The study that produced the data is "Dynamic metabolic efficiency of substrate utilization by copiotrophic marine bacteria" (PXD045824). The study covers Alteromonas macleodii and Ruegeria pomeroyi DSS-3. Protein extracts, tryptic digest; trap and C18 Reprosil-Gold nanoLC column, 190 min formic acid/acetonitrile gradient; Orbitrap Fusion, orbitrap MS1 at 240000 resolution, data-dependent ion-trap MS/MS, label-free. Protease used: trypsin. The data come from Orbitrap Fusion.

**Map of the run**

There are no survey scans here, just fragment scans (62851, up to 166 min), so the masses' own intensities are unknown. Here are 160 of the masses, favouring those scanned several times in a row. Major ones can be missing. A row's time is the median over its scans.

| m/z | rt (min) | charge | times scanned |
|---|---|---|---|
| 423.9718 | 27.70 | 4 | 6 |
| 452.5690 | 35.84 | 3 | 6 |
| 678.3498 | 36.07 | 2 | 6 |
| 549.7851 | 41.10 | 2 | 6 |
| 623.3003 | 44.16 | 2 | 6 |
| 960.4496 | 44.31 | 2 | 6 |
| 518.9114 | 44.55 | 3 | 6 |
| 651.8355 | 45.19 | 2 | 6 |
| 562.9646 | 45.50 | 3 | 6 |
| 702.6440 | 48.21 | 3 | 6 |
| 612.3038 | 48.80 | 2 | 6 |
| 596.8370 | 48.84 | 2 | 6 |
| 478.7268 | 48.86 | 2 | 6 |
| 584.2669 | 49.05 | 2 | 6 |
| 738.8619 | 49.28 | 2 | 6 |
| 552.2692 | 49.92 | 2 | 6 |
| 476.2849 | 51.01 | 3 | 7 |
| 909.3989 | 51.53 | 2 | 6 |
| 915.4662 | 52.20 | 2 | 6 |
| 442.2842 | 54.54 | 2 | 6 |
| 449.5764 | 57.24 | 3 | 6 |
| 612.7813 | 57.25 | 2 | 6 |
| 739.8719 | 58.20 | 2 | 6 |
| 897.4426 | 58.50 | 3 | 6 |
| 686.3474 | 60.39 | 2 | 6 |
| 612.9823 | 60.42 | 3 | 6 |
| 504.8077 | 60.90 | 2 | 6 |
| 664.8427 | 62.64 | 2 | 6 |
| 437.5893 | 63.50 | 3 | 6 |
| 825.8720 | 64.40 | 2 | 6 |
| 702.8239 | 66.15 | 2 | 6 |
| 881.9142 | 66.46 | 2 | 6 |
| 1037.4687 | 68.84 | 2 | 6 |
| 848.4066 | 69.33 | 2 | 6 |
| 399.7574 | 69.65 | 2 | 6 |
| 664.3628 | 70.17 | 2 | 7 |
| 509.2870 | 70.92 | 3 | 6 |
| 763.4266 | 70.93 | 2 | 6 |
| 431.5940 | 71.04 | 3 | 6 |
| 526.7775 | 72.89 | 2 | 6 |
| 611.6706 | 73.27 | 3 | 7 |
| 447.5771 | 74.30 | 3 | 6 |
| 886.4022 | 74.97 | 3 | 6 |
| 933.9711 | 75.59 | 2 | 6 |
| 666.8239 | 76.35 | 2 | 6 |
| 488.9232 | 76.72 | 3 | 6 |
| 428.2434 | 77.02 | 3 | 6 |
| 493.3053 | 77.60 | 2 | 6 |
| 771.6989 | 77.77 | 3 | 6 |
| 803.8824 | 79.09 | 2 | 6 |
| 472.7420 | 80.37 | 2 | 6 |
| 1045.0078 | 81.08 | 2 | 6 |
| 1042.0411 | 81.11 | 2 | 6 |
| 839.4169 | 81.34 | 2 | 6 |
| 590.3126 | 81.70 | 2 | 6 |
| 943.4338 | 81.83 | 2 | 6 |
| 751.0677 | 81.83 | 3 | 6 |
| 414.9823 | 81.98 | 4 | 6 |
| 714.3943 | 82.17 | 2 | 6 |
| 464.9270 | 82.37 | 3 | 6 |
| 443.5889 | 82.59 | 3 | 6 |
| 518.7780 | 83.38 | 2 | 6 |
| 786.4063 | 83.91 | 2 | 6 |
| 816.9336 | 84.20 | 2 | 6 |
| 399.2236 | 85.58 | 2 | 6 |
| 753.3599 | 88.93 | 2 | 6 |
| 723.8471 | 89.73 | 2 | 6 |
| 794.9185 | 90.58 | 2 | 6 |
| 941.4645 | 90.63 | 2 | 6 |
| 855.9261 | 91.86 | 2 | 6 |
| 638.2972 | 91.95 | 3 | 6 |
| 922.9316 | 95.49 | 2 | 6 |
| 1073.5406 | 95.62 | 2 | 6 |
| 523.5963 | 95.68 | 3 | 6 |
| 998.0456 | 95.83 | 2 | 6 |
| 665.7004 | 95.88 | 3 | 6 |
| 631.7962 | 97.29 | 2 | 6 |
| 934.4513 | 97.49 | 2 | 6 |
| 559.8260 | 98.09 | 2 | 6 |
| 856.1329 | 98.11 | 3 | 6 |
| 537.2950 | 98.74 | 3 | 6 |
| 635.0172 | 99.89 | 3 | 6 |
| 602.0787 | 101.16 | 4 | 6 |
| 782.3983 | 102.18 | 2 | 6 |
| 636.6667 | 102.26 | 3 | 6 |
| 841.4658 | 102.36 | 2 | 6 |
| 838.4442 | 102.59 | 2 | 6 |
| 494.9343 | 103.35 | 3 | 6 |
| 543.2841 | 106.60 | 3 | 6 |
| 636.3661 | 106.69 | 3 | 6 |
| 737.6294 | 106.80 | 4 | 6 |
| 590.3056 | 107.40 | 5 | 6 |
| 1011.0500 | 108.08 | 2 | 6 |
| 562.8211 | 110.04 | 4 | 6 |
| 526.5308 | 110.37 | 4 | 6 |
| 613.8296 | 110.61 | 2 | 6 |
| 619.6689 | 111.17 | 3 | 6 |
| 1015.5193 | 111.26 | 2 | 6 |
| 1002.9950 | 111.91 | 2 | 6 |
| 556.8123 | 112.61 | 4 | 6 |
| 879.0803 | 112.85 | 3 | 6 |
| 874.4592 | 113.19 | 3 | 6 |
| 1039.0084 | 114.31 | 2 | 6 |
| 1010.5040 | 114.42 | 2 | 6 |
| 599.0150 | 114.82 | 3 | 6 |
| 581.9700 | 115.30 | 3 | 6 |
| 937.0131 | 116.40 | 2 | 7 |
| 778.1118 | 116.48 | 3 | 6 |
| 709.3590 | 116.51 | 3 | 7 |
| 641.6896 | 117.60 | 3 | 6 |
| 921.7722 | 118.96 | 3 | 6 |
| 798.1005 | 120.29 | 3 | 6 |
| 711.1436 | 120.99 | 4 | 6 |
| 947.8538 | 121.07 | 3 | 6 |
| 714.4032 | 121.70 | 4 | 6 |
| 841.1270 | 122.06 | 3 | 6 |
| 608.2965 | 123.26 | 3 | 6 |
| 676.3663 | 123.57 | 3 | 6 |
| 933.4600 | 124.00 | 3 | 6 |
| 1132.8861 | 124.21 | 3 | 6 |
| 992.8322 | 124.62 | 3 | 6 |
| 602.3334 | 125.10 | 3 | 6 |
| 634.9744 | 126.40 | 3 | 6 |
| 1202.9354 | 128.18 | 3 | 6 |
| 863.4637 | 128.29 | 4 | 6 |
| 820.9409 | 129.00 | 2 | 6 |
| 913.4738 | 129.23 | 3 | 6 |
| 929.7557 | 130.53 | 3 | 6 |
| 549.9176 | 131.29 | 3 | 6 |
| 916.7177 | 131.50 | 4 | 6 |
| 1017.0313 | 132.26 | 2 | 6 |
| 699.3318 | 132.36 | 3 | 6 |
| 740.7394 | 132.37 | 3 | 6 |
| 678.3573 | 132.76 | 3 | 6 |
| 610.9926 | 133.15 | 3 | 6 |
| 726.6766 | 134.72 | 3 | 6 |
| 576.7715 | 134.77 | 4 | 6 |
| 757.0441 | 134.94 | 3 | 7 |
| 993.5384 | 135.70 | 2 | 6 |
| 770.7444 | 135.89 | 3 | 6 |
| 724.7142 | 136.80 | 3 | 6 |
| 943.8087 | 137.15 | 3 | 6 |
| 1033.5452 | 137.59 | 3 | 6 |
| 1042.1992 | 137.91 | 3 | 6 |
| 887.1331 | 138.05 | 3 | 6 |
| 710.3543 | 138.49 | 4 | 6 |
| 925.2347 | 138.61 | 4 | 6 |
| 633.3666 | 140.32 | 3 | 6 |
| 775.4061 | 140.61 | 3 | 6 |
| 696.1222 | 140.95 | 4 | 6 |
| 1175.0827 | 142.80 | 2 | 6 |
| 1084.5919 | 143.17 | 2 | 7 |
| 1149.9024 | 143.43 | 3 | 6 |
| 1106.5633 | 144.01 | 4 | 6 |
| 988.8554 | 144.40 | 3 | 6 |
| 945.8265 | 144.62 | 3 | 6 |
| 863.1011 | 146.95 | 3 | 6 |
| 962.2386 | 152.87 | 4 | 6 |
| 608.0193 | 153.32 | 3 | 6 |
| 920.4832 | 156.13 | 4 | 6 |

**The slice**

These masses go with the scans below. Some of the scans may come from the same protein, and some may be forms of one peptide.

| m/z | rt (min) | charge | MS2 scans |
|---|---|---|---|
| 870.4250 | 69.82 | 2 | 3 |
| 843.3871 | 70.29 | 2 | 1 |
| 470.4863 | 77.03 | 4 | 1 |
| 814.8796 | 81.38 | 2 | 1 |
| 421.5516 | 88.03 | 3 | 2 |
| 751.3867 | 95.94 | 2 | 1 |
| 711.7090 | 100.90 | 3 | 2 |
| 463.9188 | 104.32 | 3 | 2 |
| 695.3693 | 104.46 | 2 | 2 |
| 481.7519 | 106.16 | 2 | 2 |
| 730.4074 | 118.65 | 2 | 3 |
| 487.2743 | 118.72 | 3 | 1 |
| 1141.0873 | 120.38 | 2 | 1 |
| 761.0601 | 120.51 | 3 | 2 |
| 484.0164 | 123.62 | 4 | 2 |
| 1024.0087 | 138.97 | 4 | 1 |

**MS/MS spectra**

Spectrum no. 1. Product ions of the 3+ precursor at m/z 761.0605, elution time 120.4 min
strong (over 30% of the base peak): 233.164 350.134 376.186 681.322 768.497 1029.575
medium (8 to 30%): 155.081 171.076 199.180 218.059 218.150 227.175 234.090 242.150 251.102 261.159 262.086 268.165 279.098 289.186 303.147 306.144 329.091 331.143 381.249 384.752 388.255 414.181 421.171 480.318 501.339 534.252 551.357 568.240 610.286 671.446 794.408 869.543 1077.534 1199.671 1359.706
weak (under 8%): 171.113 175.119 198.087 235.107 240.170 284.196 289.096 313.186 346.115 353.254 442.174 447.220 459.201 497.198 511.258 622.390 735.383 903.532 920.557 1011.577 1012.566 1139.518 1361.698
Top hit: FIDYAALQC(+57.02)GIC(+57.02)TPGILVAAK
Confidence: high, 99%
From: Xanthine dehydrogenase family protein, small subunit (SPOA0413, Q5LKG8)
Interpreted peaks:
- internal-PG, 155.081
- internal-GI, 171.113
- internal-IL-CO, 199.180
- internal-C(+57.02)G, 218.059
- y2, 218.150
- internal-IL, 227.175
- a2, 233.164
- internal-C(+57.02)T-CO, 234.090
- internal-YA, 235.107
- internal-LQ, 242.150
- internal-DY-CO, 251.102
- b2, 261.159
- internal-C(+57.02)T, 262.086
- internal-PGI, 268.165
- internal-DY, 279.098
- internal-GIL, 284.196
- internal-QC(+57.02), 289.096
- y3, 289.186
- internal-YAA, 306.144
- internal-ALQ, 313.186
- internal-C(+57.02)GI, 331.143
- internal-QC(+57.02)G, 346.115
- internal-DYA, 350.134
- b3, 376.186
- internal-PGIL, 381.249
- y8++, 384.752
- y4, 388.255
- internal-DYAA, 421.171
- internal-LQC(+57.02)G, 459.201
- internal-PGILV, 480.318
- y5, 501.339
- internal-PGILVA, 551.357
- b5, 610.286
- y7, 671.446
- b6, 681.322
- y14-H2O++, 735.383
- y8, 768.497
- b7, 794.408
- y9, 869.543
- y10, 1029.575
- b10, 1139.518
- y12, 1199.671
- y13, 1359.706

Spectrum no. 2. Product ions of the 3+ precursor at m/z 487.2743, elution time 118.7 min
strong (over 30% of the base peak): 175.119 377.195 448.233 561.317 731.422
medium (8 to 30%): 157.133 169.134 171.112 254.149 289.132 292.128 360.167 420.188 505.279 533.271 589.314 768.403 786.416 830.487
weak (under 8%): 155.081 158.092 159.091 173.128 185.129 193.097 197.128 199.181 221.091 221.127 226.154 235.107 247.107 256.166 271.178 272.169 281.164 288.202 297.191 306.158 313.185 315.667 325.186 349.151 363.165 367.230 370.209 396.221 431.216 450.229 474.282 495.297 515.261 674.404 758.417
Top hit: IGYAAGPVGLIAAMR
Confidence: high, 99%
From: Aminotransferase (aspC-2, Q5LTZ6)
Interpreted peaks:
- internal-GP, 155.081
- internal-IA-CO, 157.133
- y1-NH3, 158.092
- internal-PV-CO, 169.134
- b2, 171.112
- y1, 175.119
- internal-IA, 185.129
- internal-GY-CO, 193.097
- internal-PV, 197.128
- internal-GY, 221.091
- internal-YA, 235.107
- internal-GPV, 254.149
- internal-IAA, 256.166
- y5++, 281.164
- y2-NH3, 289.132
- internal-GYA, 292.128
- y2, 306.158
- internal-AGPV, 325.186
- y3-NH3, 360.167
- internal-GYAA, 363.165
- y3, 377.195
- y4, 448.233
- a6, 505.279
- b6-H2O, 515.261
- b6, 533.271
- y5, 561.317
- y6, 674.404
- y7, 731.422
- a9, 758.417
- b9-H2O, 768.403
- b9, 786.416
- y8, 830.487

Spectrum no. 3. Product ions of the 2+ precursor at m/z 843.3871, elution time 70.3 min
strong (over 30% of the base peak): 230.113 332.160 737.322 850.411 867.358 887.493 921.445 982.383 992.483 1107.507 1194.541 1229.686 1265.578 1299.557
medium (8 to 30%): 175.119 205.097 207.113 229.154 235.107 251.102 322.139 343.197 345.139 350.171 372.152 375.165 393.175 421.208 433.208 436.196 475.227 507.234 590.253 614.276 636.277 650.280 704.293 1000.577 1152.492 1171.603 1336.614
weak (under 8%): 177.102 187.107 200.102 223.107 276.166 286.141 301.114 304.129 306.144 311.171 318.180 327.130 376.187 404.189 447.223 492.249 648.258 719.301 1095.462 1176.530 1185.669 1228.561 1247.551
Top hit: VSYAASDAALTEAC(+57.02)TR
Confidence: fairly high, 90%
From: Aminotransferase (aspC-2, Q5LTZ6)
Interpreted peaks:
- y1, 175.119
- b2, 187.107
- internal-YA-CO, 207.113
- internal-SY-CO, 223.107
- internal-AAS, 230.113
- internal-YA, 235.107
- internal-SY, 251.102
- y2, 276.166
- internal-SYA-H2O, 304.129
- internal-YAA, 306.144
- internal-SYA, 322.139
- b3-H2O, 332.160
- internal-AASD, 345.139
- b3, 350.171
- internal-SYAA, 393.175
- b4, 421.208
- y3, 436.196
- b5, 492.249
- y4, 507.234
- y5, 636.277
- y6, 737.322
- y7, 850.411
- y8, 921.445
- y9, 992.483
- y10, 1107.507
- y11-H2O, 1176.530
- y11, 1194.541
- y12, 1265.578
- y13, 1336.614

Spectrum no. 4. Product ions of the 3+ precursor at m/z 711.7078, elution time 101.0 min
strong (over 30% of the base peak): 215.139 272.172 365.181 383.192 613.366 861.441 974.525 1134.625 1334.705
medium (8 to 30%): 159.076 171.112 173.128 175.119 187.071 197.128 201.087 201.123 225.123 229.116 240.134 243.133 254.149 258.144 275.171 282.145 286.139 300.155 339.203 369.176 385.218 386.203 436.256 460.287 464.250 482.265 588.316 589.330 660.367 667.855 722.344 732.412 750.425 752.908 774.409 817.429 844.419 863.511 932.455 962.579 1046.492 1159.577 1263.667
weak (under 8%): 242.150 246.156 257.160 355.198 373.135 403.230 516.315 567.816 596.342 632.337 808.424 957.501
Top hit: EIGTVEGIAEGDVLHPLQQK
Confidence: high, 99%
From: Xanthine dehydrogenase family protein, small subunit (SPOA0413, Q5LKG8)
Interpreted peaks:
- internal-GT, 159.076
- internal-IG, 171.112
- internal-TV-CO, 173.128
- internal-EG, 187.071
- internal-AE, 201.087
- internal-TV, 201.123
- a2, 215.139
- b2-H2O, 225.123
- internal-VE, 229.116
- internal-LQ, 242.150
- b2, 243.133
- y2-H2O, 257.160
- y2-NH3, 258.144
- y2, 275.171
- b3-H2O, 282.145
- internal-VEG, 286.139
- b3, 300.155
- internal-PLQ, 339.203
- internal-AEGD, 373.135
- b4-H2O, 383.192
- y3-H2O, 385.218
- y3-NH3, 386.203
- y3, 403.230
- b5-H2O, 482.265
- y4, 516.315
- y10++, 567.816
- y5-NH3, 596.342
- y5, 613.366
- y11++, 632.337
- y12++, 667.855
- y6, 750.425
- y14++, 752.908
- y15-H2O++, 808.424
- y15++, 817.429
- y7, 863.511
- y8, 962.579
- y10, 1134.625
- y11, 1263.667
- y12, 1334.705

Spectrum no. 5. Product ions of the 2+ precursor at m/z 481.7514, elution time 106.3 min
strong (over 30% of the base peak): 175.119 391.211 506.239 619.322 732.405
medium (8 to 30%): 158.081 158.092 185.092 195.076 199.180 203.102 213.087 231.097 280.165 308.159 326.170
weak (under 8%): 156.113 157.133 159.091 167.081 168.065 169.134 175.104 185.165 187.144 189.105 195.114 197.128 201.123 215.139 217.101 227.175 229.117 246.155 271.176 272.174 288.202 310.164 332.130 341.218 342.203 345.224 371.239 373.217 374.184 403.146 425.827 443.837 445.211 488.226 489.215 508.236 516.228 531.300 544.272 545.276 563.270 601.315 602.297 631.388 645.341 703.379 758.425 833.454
Top hit: ETLLDCLR
Confidence: high, 99%
From: Xanthine dehydrogenase family protein, small subunit (SPOA0413, Q5LKG8)
Interpreted peaks:
- y1-NH3, 158.092
- y1, 175.119
- internal-TL-CO, 187.144
- internal-CL-CO, 189.105
- internal-TL-H2O, 197.128
- internal-LL-CO, 199.180
- internal-LD-CO, 201.123
- a2, 203.102
- b2-H2O, 213.087
- internal-TL, 215.139
- internal-CL, 217.101
- internal-LL, 227.175
- internal-LD, 229.117
- b2, 231.097
- y2-NH3, 271.176
- y2, 288.202
- y5++, 310.164
- b3-H2O, 326.170
- internal-LLD, 342.203
- y3-NH3, 374.184
- y3, 391.211
- internal-LLDC, 445.211
- y4-H2O, 488.226
- y4-NH3, 489.215
- y4, 506.239
- y5-H2O, 601.315
- y5-NH3, 602.297
- y5, 619.322
- y6, 732.405
- y7, 833.454

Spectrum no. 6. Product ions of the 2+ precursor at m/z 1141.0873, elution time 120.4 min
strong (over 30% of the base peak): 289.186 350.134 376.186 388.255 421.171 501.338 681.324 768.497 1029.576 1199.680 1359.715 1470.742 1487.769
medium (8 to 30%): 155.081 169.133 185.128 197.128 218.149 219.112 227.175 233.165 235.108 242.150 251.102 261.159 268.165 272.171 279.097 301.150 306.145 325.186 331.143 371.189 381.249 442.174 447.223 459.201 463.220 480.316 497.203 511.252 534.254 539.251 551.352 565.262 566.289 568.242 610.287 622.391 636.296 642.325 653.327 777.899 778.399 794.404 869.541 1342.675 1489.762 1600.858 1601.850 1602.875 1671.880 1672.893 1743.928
Same neutral mass as scan 1, at another charge and at about the same time. Shared peaks include that scan's y3, y4, y5, y8, y9, y10, y12 and y13.
Top hit: FIDYAALQC(+57.02)GIC(+57.02)TPGILVAAK
Confidence: high, 99%
From: Xanthine dehydrogenase family protein, small subunit (SPOA0413, Q5LKG8)
Interpreted peaks:
- internal-PG, 155.081
- internal-AL, 185.128
- y2, 218.149
- internal-IL, 227.175
- a2, 233.165
- internal-YA, 235.108
- internal-LQ, 242.150
- internal-DY-CO, 251.102
- b2, 261.159
- internal-PGI, 268.165
- internal-DY, 279.097
- y3, 289.186
- internal-YAA, 306.145
- internal-C(+57.02)GI, 331.143
- internal-DYA, 350.134
- b3, 376.186
- internal-PGIL, 381.249
- y4, 388.255
- internal-DYAA, 421.171
- internal-LQC(+57.02)G, 459.201
- internal-IDYA, 463.220
- internal-PGILV, 480.316
- y5, 501.338
- a4, 511.252
- b4, 539.251
- internal-PGILVA, 551.352
- b5, 610.287
- a6, 653.327
- b6, 681.324
- y8, 768.497
- b7, 794.404
- y9, 869.541
- y10, 1029.576
- y12, 1199.680
- y13-NH3, 1342.675
- y13, 1359.715
- y14-NH3, 1470.742
- y14, 1487.769
- y15, 1600.858
- y15 isotope, 1601.850
- y16, 1671.880
- y16 isotope, 1672.893

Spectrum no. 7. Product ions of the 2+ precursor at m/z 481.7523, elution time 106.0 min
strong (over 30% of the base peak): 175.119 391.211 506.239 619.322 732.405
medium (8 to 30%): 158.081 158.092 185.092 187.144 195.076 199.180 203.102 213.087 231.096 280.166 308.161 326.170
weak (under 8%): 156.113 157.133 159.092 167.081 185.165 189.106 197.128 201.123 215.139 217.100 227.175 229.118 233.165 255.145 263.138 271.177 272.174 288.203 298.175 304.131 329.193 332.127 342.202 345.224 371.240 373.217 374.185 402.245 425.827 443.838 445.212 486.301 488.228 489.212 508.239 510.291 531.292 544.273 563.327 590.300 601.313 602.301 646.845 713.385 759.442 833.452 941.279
The same precursor as scan 5 and at about the same time. Shared peaks include scan 5's b2, y1, y2, y3, y4, y5, y6 and y7.
Top hit: ETLLDCLR
Confidence: high, 99%
From: Xanthine dehydrogenase family protein, small subunit (SPOA0413, Q5LKG8)
Interpreted peaks:
- y1-NH3, 158.092
- y1, 175.119
- internal-TL-CO, 187.144
- internal-CL-CO, 189.106
- internal-TL-H2O, 197.128
- internal-LL-CO, 199.180
- internal-LD-CO, 201.123
- a2, 203.102
- b2-H2O, 213.087
- internal-TL, 215.139
- internal-CL, 217.100
- internal-LL, 227.175
- internal-LD, 229.118
- b2, 231.096
- y2-NH3, 271.177
- y2, 288.203
- b3-H2O, 326.170
- internal-LDC, 332.127
- internal-LLD, 342.202
- y3-NH3, 374.185
- y3, 391.211
- internal-LLDC, 445.212
- y4-H2O, 488.228
- y4-NH3, 489.212
- y4, 506.239
- y5-H2O, 601.313
- y5-NH3, 602.301
- y5, 619.322
- y6, 732.405
- y7, 833.452

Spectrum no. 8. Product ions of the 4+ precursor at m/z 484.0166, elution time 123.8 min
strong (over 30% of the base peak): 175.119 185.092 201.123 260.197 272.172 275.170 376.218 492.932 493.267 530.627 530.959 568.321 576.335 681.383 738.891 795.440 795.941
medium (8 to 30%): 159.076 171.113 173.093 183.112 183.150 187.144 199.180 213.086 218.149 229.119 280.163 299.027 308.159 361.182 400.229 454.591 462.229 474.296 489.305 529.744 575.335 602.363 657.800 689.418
Top hit: ETLLDC(+57.02)LRDKLSLTGAK
Confidence: high, 99%
From: Xanthine dehydrogenase family protein, small subunit (SPOA0413, Q5LKG8)
Interpreted peaks:
- internal-TG, 159.076
- y2-NH3, 201.123
- b2-H2O, 213.086
- y2, 218.149
- internal-LD, 229.119
- y3, 275.170
- y4, 376.218
- internal-RDK, 400.229
- y12+++, 454.591
- y5, 489.305
- y13+++, 492.932
- y13+++ isotope, 493.267
- y14+++, 530.627
- y14+++ isotope, 530.959
- y15+++, 568.321
- y6, 576.335
- y12++, 681.383
- y7, 689.418
- y13++, 738.891
- y14++, 795.440
- y14++ isotope, 795.941

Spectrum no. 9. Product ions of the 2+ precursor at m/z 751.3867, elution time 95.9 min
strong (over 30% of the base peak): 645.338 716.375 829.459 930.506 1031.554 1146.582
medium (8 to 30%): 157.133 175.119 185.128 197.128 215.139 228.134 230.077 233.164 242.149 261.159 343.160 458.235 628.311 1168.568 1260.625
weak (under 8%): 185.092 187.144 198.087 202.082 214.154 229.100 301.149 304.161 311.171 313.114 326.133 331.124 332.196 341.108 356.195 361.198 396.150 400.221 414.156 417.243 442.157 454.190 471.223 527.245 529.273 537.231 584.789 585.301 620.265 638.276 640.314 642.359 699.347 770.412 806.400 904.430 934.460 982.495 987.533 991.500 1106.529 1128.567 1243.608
Top hit: GALNDTTLAPMLER
Confidence: high, 99%
From: Peptidase, family S49 (SPO3640, Q5LMC4)
Interpreted peaks:
- internal-AL-CO, 157.133
- y1, 175.119
- internal-AL, 185.128
- internal-TL-CO, 187.144
- internal-TL-H2O, 197.128
- internal-ND-CO, 202.082
- a3, 214.154
- internal-TL, 215.139
- internal-LN, 228.134
- internal-PM, 229.100
- internal-ND, 230.077
- b3, 242.149
- y2, 304.161
- internal-NDT-H2O, 313.114
- internal-NDT, 331.124
- internal-LND, 343.160
- b4, 356.195
- y3-NH3, 400.221
- y3, 417.243
- b5-NH3, 454.190
- b5, 471.223
- y5-NH3, 628.311
- y5, 645.338
- y6-NH3, 699.347
- y6, 716.375
- y7, 829.459
- y8, 930.506
- y9, 1031.554
- y10-H2O, 1128.567
- y10, 1146.582
- y11-NH3, 1243.608
- y11, 1260.625
Further peaks fit a co-eluting peptide: FLALSNVVLQPHQGSGTVETR/3 at m/z 751.74, with b2 261.159, b3 332.196, y8 806.400, y9 934.460, y11 1168.568

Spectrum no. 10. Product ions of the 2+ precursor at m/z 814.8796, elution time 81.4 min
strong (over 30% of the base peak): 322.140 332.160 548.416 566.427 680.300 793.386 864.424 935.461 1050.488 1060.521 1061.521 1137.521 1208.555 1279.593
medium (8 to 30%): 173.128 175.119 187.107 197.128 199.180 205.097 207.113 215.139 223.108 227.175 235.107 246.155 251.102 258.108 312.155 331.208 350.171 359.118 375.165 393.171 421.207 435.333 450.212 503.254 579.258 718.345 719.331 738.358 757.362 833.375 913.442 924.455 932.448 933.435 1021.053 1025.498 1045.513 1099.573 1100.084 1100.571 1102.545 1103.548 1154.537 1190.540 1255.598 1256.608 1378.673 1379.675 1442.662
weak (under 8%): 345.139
Compared with scan 3, the neutral mass is about 57.02 Da lighter. Shared peaks include scan 3's b2, b3, b4 and y1. Shifted by that mass: that scan's y4 to 450.212, y5 to 579.258, y6 to 680.300, y7 to 793.386, y8 to 864.424.
Top hit: VSYAASDAALTEACTR
Confidence: high, 99%
From: Aminotransferase (aspC-2, Q5LTZ6)
Interpreted peaks:
- y1, 175.119
- b2, 187.107
- internal-DAA, 258.108
- internal-SYA, 322.140
- b3-H2O, 332.160
- internal-AASD, 345.139
- b3, 350.171
- b4, 421.207
- y4, 450.212
- y5, 579.258
- y6, 680.300
- y7, 793.386
- y8, 864.424
- y9, 935.461
- y10, 1050.488
- y11, 1137.521
- y12-H2O, 1190.540
- y12, 1208.555
- y13, 1279.593
- y14, 1442.662

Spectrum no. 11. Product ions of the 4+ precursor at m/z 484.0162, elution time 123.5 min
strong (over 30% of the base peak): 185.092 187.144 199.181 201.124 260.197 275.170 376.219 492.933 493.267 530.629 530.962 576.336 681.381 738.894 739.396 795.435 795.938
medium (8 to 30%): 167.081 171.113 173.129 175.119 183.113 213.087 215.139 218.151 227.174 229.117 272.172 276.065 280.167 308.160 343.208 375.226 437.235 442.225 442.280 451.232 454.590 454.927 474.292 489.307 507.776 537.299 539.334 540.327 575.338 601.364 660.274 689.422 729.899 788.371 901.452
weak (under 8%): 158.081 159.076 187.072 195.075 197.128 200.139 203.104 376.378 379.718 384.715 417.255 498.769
Same precursor as scan 8 and at about the same time. The peaks in common include scan 8's y6, y7, y12++, y12+++, y13++, y13+++, y14++ and y14+++.
Top hit: ETLLDC(+57.02)LRDKLSLTGAK
Confidence: high, 99%
From: Xanthine dehydrogenase family protein, small subunit (SPOA0413, Q5LKG8)
Interpreted peaks:
- internal-TG, 159.076
- internal-TL-CO, 187.144
- internal-TL-H2O, 197.128
- internal-LL-CO, 199.181
- y2-H2O, 200.139
- y2-NH3, 201.124
- a2, 203.104
- b2-H2O, 213.087
- internal-TL, 215.139
- y2, 218.151
- internal-LL, 227.174
- internal-LD, 229.117
- y3, 275.170
- internal-DC(+57.02), 276.065
- y4, 376.219
- y12+++, 454.590
- y5, 489.307
- y13+++, 492.933
- y13+++ isotope, 493.267
- y14+++, 530.629
- y14+++ isotope, 530.962
- y6, 576.336
- y11++, 601.364
- y12++, 681.381
- y7, 689.422
- y13-H2O++, 729.899
- y13++, 738.894
- y13++ isotope, 739.396
- y14++, 795.435
- y14++ isotope, 795.938

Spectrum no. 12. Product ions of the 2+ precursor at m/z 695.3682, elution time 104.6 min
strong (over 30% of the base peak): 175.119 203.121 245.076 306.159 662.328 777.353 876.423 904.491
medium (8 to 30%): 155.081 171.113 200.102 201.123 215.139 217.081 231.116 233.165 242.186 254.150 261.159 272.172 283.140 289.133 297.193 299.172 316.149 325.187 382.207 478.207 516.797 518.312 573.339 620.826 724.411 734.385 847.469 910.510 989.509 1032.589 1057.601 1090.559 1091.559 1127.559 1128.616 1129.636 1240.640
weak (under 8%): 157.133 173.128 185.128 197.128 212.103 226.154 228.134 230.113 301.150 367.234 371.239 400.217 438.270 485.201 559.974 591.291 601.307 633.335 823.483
Top hit: DELKGLTDVLMR
Confidence: fairly high, 90%
From: Aminotransferase (aspC-2, Q5LTZ6)
Interpreted peaks:
- y1, 175.119
- a2, 217.081
- b2, 245.076
- y2-NH3, 289.133
- y2, 306.159
- internal-TDV, 316.149
- y9++, 516.797
- y4, 518.312
- y10++, 573.339
- y5, 633.335
- y6, 734.385
- y7, 847.469
- y8, 904.491
- y9, 1032.589
Further peaks fit a co-eluting peptide: VAQTLVDALGDMR/2 at m/z 694.86, with b2 171.113, b3 299.172, b4 400.217, y4 478.207, y5 591.291, y6 662.328, y7 777.353, y8 876.423, y9 989.509, y10 1090.559

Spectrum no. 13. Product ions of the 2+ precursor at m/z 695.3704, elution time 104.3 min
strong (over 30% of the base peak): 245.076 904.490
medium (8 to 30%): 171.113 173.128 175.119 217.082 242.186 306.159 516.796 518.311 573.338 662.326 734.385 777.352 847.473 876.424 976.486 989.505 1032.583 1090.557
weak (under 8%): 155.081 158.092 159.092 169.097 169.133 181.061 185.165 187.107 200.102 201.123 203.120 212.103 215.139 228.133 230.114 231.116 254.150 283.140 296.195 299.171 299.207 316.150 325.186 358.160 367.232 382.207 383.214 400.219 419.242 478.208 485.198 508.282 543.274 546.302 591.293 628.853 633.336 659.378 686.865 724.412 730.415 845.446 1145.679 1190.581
Same precursor as scan 12 and at about the same time. The peaks in common include that scan's y4, y5, y6, y7, y8, y9, y9++ and y10++.
Top hit: DELKGLTDVLMR
Confidence: high, 99%
From: Aminotransferase (aspC-2, Q5LTZ6)
Interpreted peaks:
- y1-NH3, 158.092
- internal-GL, 171.113
- y1, 175.119
- internal-LT, 215.139
- a2, 217.082
- internal-LK, 242.186
- b2, 245.076
- internal-LKG, 299.207
- y2, 306.159
- internal-TDV, 316.150
- b3, 358.160
- y3, 419.242
- y9-NH3++, 508.282
- y9++, 516.796
- y4, 518.311
- b5, 543.274
- y10++, 573.338
- y11-H2O++, 628.853
- y5, 633.336
- parent-NH3++, 686.865
- y6, 734.385
- y7, 847.473
- y8, 904.490
- y9, 1032.583
- y10, 1145.679

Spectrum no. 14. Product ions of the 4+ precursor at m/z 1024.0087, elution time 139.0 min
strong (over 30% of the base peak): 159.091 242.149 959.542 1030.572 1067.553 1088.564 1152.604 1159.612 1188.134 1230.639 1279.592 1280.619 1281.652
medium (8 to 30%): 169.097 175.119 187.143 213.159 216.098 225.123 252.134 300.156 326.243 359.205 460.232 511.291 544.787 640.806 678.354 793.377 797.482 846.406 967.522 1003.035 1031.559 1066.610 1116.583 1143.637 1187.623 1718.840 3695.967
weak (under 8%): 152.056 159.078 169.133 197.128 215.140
Top hit: IQSQSTSNPC(+57.02)TISQWAAVEALN(+0.98)GTQEFLAPNNALFKR
Confidence: medium, 70%
Not ruled out: another sequence or form (very low, 30%)
From: Aminotransferase (aspC-2, Q5LTZ6), if the peptide is right
Interpreted peaks:
- imm(W), 159.091
- y1, 175.119
- b2-NH3, 225.123
- b2, 242.149
- internal-AVE, 300.156
- b8, 846.406
- y8, 959.542
- y17++, 967.522
- y18++, 1003.035
- y9, 1030.572
- y19++, 1067.553
- y21++, 1152.604
- y22++, 1188.134

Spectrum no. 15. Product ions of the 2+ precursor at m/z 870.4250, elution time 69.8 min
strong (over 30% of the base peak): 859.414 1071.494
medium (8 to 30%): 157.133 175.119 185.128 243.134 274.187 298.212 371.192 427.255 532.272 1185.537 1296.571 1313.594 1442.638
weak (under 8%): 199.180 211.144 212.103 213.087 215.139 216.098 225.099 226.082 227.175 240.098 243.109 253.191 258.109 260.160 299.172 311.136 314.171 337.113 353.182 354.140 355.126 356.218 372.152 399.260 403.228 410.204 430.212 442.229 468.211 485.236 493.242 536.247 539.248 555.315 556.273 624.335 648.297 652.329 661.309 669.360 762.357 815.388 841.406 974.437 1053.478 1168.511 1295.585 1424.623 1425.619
Top hit: ALLEQNPDPTEEEVR
Confidence: high, 99%
From: Xanthine dehydrogenase family protein, small subunit (SPOA0413, Q5LKG8)
Interpreted peaks:
- a2, 157.133
- y1, 175.119
- b2, 185.128
- internal-LL-CO, 199.180
- internal-NP, 212.103
- internal-PD, 213.087
- internal-LE-CO, 215.139
- internal-LL, 227.175
- internal-EQ-H2O, 240.098
- internal-QN, 243.109
- internal-LE, 243.134
- internal-EQ, 258.109
- y2, 274.187
- b3, 298.212
- internal-LEQ-H2O, 353.182
- internal-EQN-H2O, 354.140
- internal-LLE, 356.218
- internal-LEQ, 371.192
- internal-EQN, 372.152
- a4, 399.260
- y3, 403.228
- b4, 427.255
- y7++, 430.212
- internal-LEQN, 485.236
- y4, 532.272
- y9++, 536.247
- b5, 555.315
- y11-H2O++, 648.297
- b6-NH3, 652.329
- y5, 661.309
- b6, 669.360
- y6, 762.357
- y7-H2O, 841.406
- y7, 859.414
- y8, 974.437
- y9-H2O, 1053.478
- y9, 1071.494
- y10-NH3, 1168.511
- y10, 1185.537
- y11-H2O, 1295.585
- y11-NH3, 1296.571
- y11, 1313.594
- y12-H2O, 1424.623
- y12-NH3, 1425.619
- y12, 1442.638

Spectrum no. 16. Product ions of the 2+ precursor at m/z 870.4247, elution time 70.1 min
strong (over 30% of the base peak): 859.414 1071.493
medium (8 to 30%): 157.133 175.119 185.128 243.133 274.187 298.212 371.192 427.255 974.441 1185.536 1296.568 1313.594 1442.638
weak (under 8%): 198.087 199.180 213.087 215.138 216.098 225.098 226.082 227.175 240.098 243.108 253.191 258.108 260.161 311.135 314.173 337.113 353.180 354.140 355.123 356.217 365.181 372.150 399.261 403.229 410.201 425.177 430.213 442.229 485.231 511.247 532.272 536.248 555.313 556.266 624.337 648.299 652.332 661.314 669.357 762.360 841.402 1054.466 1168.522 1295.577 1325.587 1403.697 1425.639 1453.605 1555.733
The same precursor as scan 15 and at about the same time. Recurring here: scan 15's y7, y7++, y8, y9, y9++, y10, y11 and y12.
Top hit: ALLEQNPDPTEEEVR
Confidence: high, 99%
From: Xanthine dehydrogenase family protein, small subunit (SPOA0413, Q5LKG8)
Interpreted peaks:
- a2, 157.133
- y1, 175.119
- b2, 185.128
- internal-LL-CO, 199.180
- internal-PD, 213.087
- internal-LE-CO, 215.138
- internal-LL, 227.175
- internal-EQ-H2O, 240.098
- internal-QN, 243.108
- internal-LE, 243.133
- internal-EQ, 258.108
- y2, 274.187
- b3, 298.212
- internal-LEQ-H2O, 353.180
- internal-EQN-H2O, 354.140
- internal-LLE, 356.217
- internal-LEQ, 371.192
- internal-EQN, 372.150
- a4, 399.261
- y3, 403.229
- b4, 427.255
- y7++, 430.213
- y4, 532.272
- y9++, 536.248
- b5, 555.313
- y11-H2O++, 648.299
- b6-NH3, 652.332
- y5, 661.314
- b6, 669.357
- y6, 762.360
- y7-H2O, 841.402
- y7, 859.414
- y8, 974.441
- y9-NH3, 1054.466
- y9, 1071.493
- y10, 1185.536
- y11-H2O, 1295.577
- y11-NH3, 1296.568
- y11, 1313.594
- y12, 1442.638
- y13, 1555.733

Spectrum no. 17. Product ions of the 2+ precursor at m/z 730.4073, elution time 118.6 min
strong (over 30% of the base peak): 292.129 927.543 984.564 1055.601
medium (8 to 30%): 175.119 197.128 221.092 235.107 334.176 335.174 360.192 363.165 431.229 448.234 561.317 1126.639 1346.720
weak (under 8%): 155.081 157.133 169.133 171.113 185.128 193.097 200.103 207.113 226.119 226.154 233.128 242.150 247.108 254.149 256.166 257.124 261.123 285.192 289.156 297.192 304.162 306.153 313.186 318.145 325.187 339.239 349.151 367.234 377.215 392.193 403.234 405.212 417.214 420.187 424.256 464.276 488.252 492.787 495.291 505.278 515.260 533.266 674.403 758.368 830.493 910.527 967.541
Same neutral mass as scan 2, in a different charge state and at about the same time. Recurring here: scan 2's b2, b6, y1, y4, y5, y6 and y8.
Top hit: IGYAAGPVGLIAAMR
Confidence: high, 99%
From: Aminotransferase (aspC-2, Q5LTZ6)
Interpreted peaks:
- internal-GP, 155.081
- internal-IA-CO, 157.133
- internal-PV-CO, 169.133
- b2, 171.113
- y1, 175.119
- internal-IA, 185.128
- internal-GY-CO, 193.097
- internal-PV, 197.128
- internal-AAG, 200.103
- internal-YA-CO, 207.113
- internal-GY, 221.092
- internal-AGP, 226.119
- internal-YA, 235.107
- internal-GPV, 254.149
- internal-IAA, 256.166
- internal-GYA, 292.129
- internal-AGPV, 325.187
- b3, 334.176
- internal-GYAA, 363.165
- internal-PVGL, 367.234
- a4, 377.215
- b4, 405.212
- y4, 448.234
- y9++, 464.276
- y10++, 492.787
- a6, 505.278
- b6-H2O, 515.260
- b6, 533.266
- y5, 561.317
- y6, 674.403
- y8, 830.493
- y9, 927.543
- y10-NH3, 967.541
- y10, 984.564
- y11, 1055.601
- y12, 1126.639
- y14, 1346.720

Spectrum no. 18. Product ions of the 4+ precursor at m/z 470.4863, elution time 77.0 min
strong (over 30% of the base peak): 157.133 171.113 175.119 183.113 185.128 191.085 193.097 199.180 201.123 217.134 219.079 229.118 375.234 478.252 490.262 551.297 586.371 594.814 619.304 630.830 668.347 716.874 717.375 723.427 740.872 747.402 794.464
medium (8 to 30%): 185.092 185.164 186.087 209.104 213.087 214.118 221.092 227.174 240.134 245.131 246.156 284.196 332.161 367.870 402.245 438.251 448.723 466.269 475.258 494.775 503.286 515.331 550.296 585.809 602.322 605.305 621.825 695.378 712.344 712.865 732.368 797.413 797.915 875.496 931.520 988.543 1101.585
Top hit: SMLDPFSPEKKEDVTR
Confidence: high, 99%
From: Peptidase, family S49 (SPO3640, Q5LMC4)
Interpreted peaks:
- y1, 175.119
- a2, 191.085
- b2, 219.079
- b3, 332.161
- y9+++, 367.870
- y3, 375.234
- y7++, 438.251
- y12+++, 478.252
- y4, 490.262
- y9++, 551.297
- y10-H2O++, 585.809
- y10++, 594.814
- y5, 619.304
- y11++, 668.347
- y12++, 716.874
- y12++ isotope, 717.375
- y6, 747.402
- y7, 875.496
- y9, 1101.585
Further peaks fit a co-eluting peptide: VAILGYGSQGHAHALNLR/4 at m/z 470.01, with b2 171.113, b3 284.196, y3 402.245, y4 515.331, y6 723.427, y7 794.464, y8 931.520, y9 988.543

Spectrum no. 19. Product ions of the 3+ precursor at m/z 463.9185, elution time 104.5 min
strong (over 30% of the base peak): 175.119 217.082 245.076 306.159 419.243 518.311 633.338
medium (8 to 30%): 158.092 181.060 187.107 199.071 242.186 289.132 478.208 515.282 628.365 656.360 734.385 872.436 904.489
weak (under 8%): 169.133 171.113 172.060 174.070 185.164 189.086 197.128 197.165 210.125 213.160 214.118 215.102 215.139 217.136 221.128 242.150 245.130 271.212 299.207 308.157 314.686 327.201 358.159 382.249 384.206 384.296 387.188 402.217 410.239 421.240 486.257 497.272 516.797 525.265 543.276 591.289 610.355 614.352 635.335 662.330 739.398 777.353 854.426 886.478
Same neutral mass as scan 13, in a different charge state and at about the same time. The peaks in common include that scan's y1, y2, y3, y4, y5, y6, y8 and y9++.
Top hit: DELKGLTDVLMR
Confidence: high, 99%
From: Aminotransferase (aspC-2, Q5LTZ6)
Interpreted peaks:
- y1-NH3, 158.092
- internal-GL, 171.113
- y1, 175.119
- internal-VL-CO, 185.164
- internal-DV-CO, 187.107
- internal-LT-H2O, 197.128
- y3++, 210.125
- internal-VL, 213.160
- internal-DV, 215.102
- internal-LT, 215.139
- a2, 217.082
- internal-LM-CO, 217.136
- internal-LK, 242.186
- b2, 245.076
- internal-LM, 245.130
- y2-NH3, 289.132
- internal-LKG, 299.207
- y2, 306.159
- b3, 358.159
- internal-GLTD, 387.188
- y3-NH3, 402.217
- y3, 419.243
- b4, 486.257
- a5, 515.282
- y9++, 516.797
- y4, 518.311
- b5-H2O, 525.265
- b5, 543.276
- a6, 628.365
- y5, 633.338
- b6, 656.360
- y6, 734.385
- b7-H2O, 739.398
- b8-H2O, 854.426
- b8, 872.436
- y8-H2O, 886.478
- y8, 904.489

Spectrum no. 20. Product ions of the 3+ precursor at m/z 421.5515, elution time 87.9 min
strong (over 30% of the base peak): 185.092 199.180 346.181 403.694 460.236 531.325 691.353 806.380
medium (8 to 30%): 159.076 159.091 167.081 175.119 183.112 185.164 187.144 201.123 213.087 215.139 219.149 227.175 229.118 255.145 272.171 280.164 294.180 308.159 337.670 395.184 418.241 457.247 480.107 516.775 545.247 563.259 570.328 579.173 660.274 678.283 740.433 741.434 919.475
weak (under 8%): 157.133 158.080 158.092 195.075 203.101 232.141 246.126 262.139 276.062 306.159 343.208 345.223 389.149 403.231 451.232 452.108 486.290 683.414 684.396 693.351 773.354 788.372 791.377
Against scan 5, this peptide measures about 300.14 Da heavier. Moved by the same mass, divided by the ion's charge: that scan's y3 to 691.353 (y5 here), y4 to 806.380 (y6 here), y5++ to 460.236 (y7++ here).
Top hit: ETLLDC(+57.02)LRDK
Confidence: high, 99%
From: Xanthine dehydrogenase family protein, small subunit (SPOA0413, Q5LKG8)
Interpreted peaks:
- internal-TL-CO, 187.144
- internal-LL-CO, 199.180
- internal-LD-CO, 201.123
- a2, 203.101
- b2-H2O, 213.087
- internal-TL, 215.139
- internal-LL, 227.175
- internal-LD, 229.118
- y2, 262.139
- internal-DC(+57.02), 276.062
- y5-NH3++, 337.670
- y5++, 346.181
- internal-LDC(+57.02), 389.149
- y6-NH3++, 395.184
- y6++, 403.694
- y3, 418.241
- y7-H2O++, 451.232
- y7++, 460.236
- y8++, 516.775
- y4, 531.325
- internal-DC(+57.02)LR, 545.247
- y5, 691.353
- y6-H2O, 788.372
- y6, 806.380

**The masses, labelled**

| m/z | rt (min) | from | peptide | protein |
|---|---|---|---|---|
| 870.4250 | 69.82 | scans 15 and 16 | ALLEQNPDPTEEEVR | Xanthine dehydrogenase family protein, small subunit (Q5LKG8) |
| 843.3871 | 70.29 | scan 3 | VSYAASDAALTEAC(+57.02)TR | aspC-2 |
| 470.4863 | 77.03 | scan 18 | SMLDPFSPEKKEDVTR | Peptidase, family S49 (Q5LMC4) |
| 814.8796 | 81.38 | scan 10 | VSYAASDAALTEACTR | aspC-2 |
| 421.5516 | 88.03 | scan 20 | ETLLDC(+57.02)LRDK | Xanthine dehydrogenase family protein, small subunit (Q5LKG8) |
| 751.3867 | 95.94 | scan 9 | GALNDTTLAPMLER | Peptidase, family S49 (Q5LMC4) |
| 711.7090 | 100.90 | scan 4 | EIGTVEGIAEGDVLHPLQQK | Xanthine dehydrogenase family protein, small subunit (Q5LKG8) |
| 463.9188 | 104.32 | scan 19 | DELKGLTDVLMR | aspC-2 |
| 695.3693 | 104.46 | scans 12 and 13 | DELKGLTDVLMR | aspC-2 |
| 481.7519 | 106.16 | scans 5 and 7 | ETLLDCLR | Xanthine dehydrogenase family protein, small subunit (Q5LKG8) |
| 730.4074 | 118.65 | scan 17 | IGYAAGPVGLIAAMR | aspC-2 |
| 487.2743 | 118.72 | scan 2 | IGYAAGPVGLIAAMR | aspC-2 |
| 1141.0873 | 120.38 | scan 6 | FIDYAALQC(+57.02)GIC(+57.02)TPGILVAAK | Xanthine dehydrogenase family protein, small subunit (Q5LKG8) |
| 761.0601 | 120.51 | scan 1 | FIDYAALQC(+57.02)GIC(+57.02)TPGILVAAK | Xanthine dehydrogenase family protein, small subunit (Q5LKG8) |
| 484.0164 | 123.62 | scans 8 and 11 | ETLLDC(+57.02)LRDKLSLTGAK | Xanthine dehydrogenase family protein, small subunit (Q5LKG8) |
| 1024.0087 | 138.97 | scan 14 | IQSQSTSNPC(+57.02)TISQWAAVEALN(+0.98)GTQEFLAPNNALFKR (uncertain) | aspC-2, if the peptide is right |

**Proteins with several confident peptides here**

- Scans 1, 4, 5, 6, 7, 8, 11, 15, 16 and 20: 6 peptides of Xanthine dehydrogenase family protein, small subunit (SPOA0413, Q5LKG8). These scans cover residues 23-39 and 73-128 of its 159 residues.
- Scans 2, 3, 10, 12, 13, 17 and 19: 3 peptides of Aminotransferase (aspC-2, Q5LTZ6). These scans cover residues 184-195, 248-262 and 376-391 of its 400 residues. Scan 14 may belong here too.
- Scans 9 and 18: 2 peptides of Peptidase, family S49 (SPO3640, Q5LMC4). These scans cover residues 45-58 and 163-178 of its 281 residues.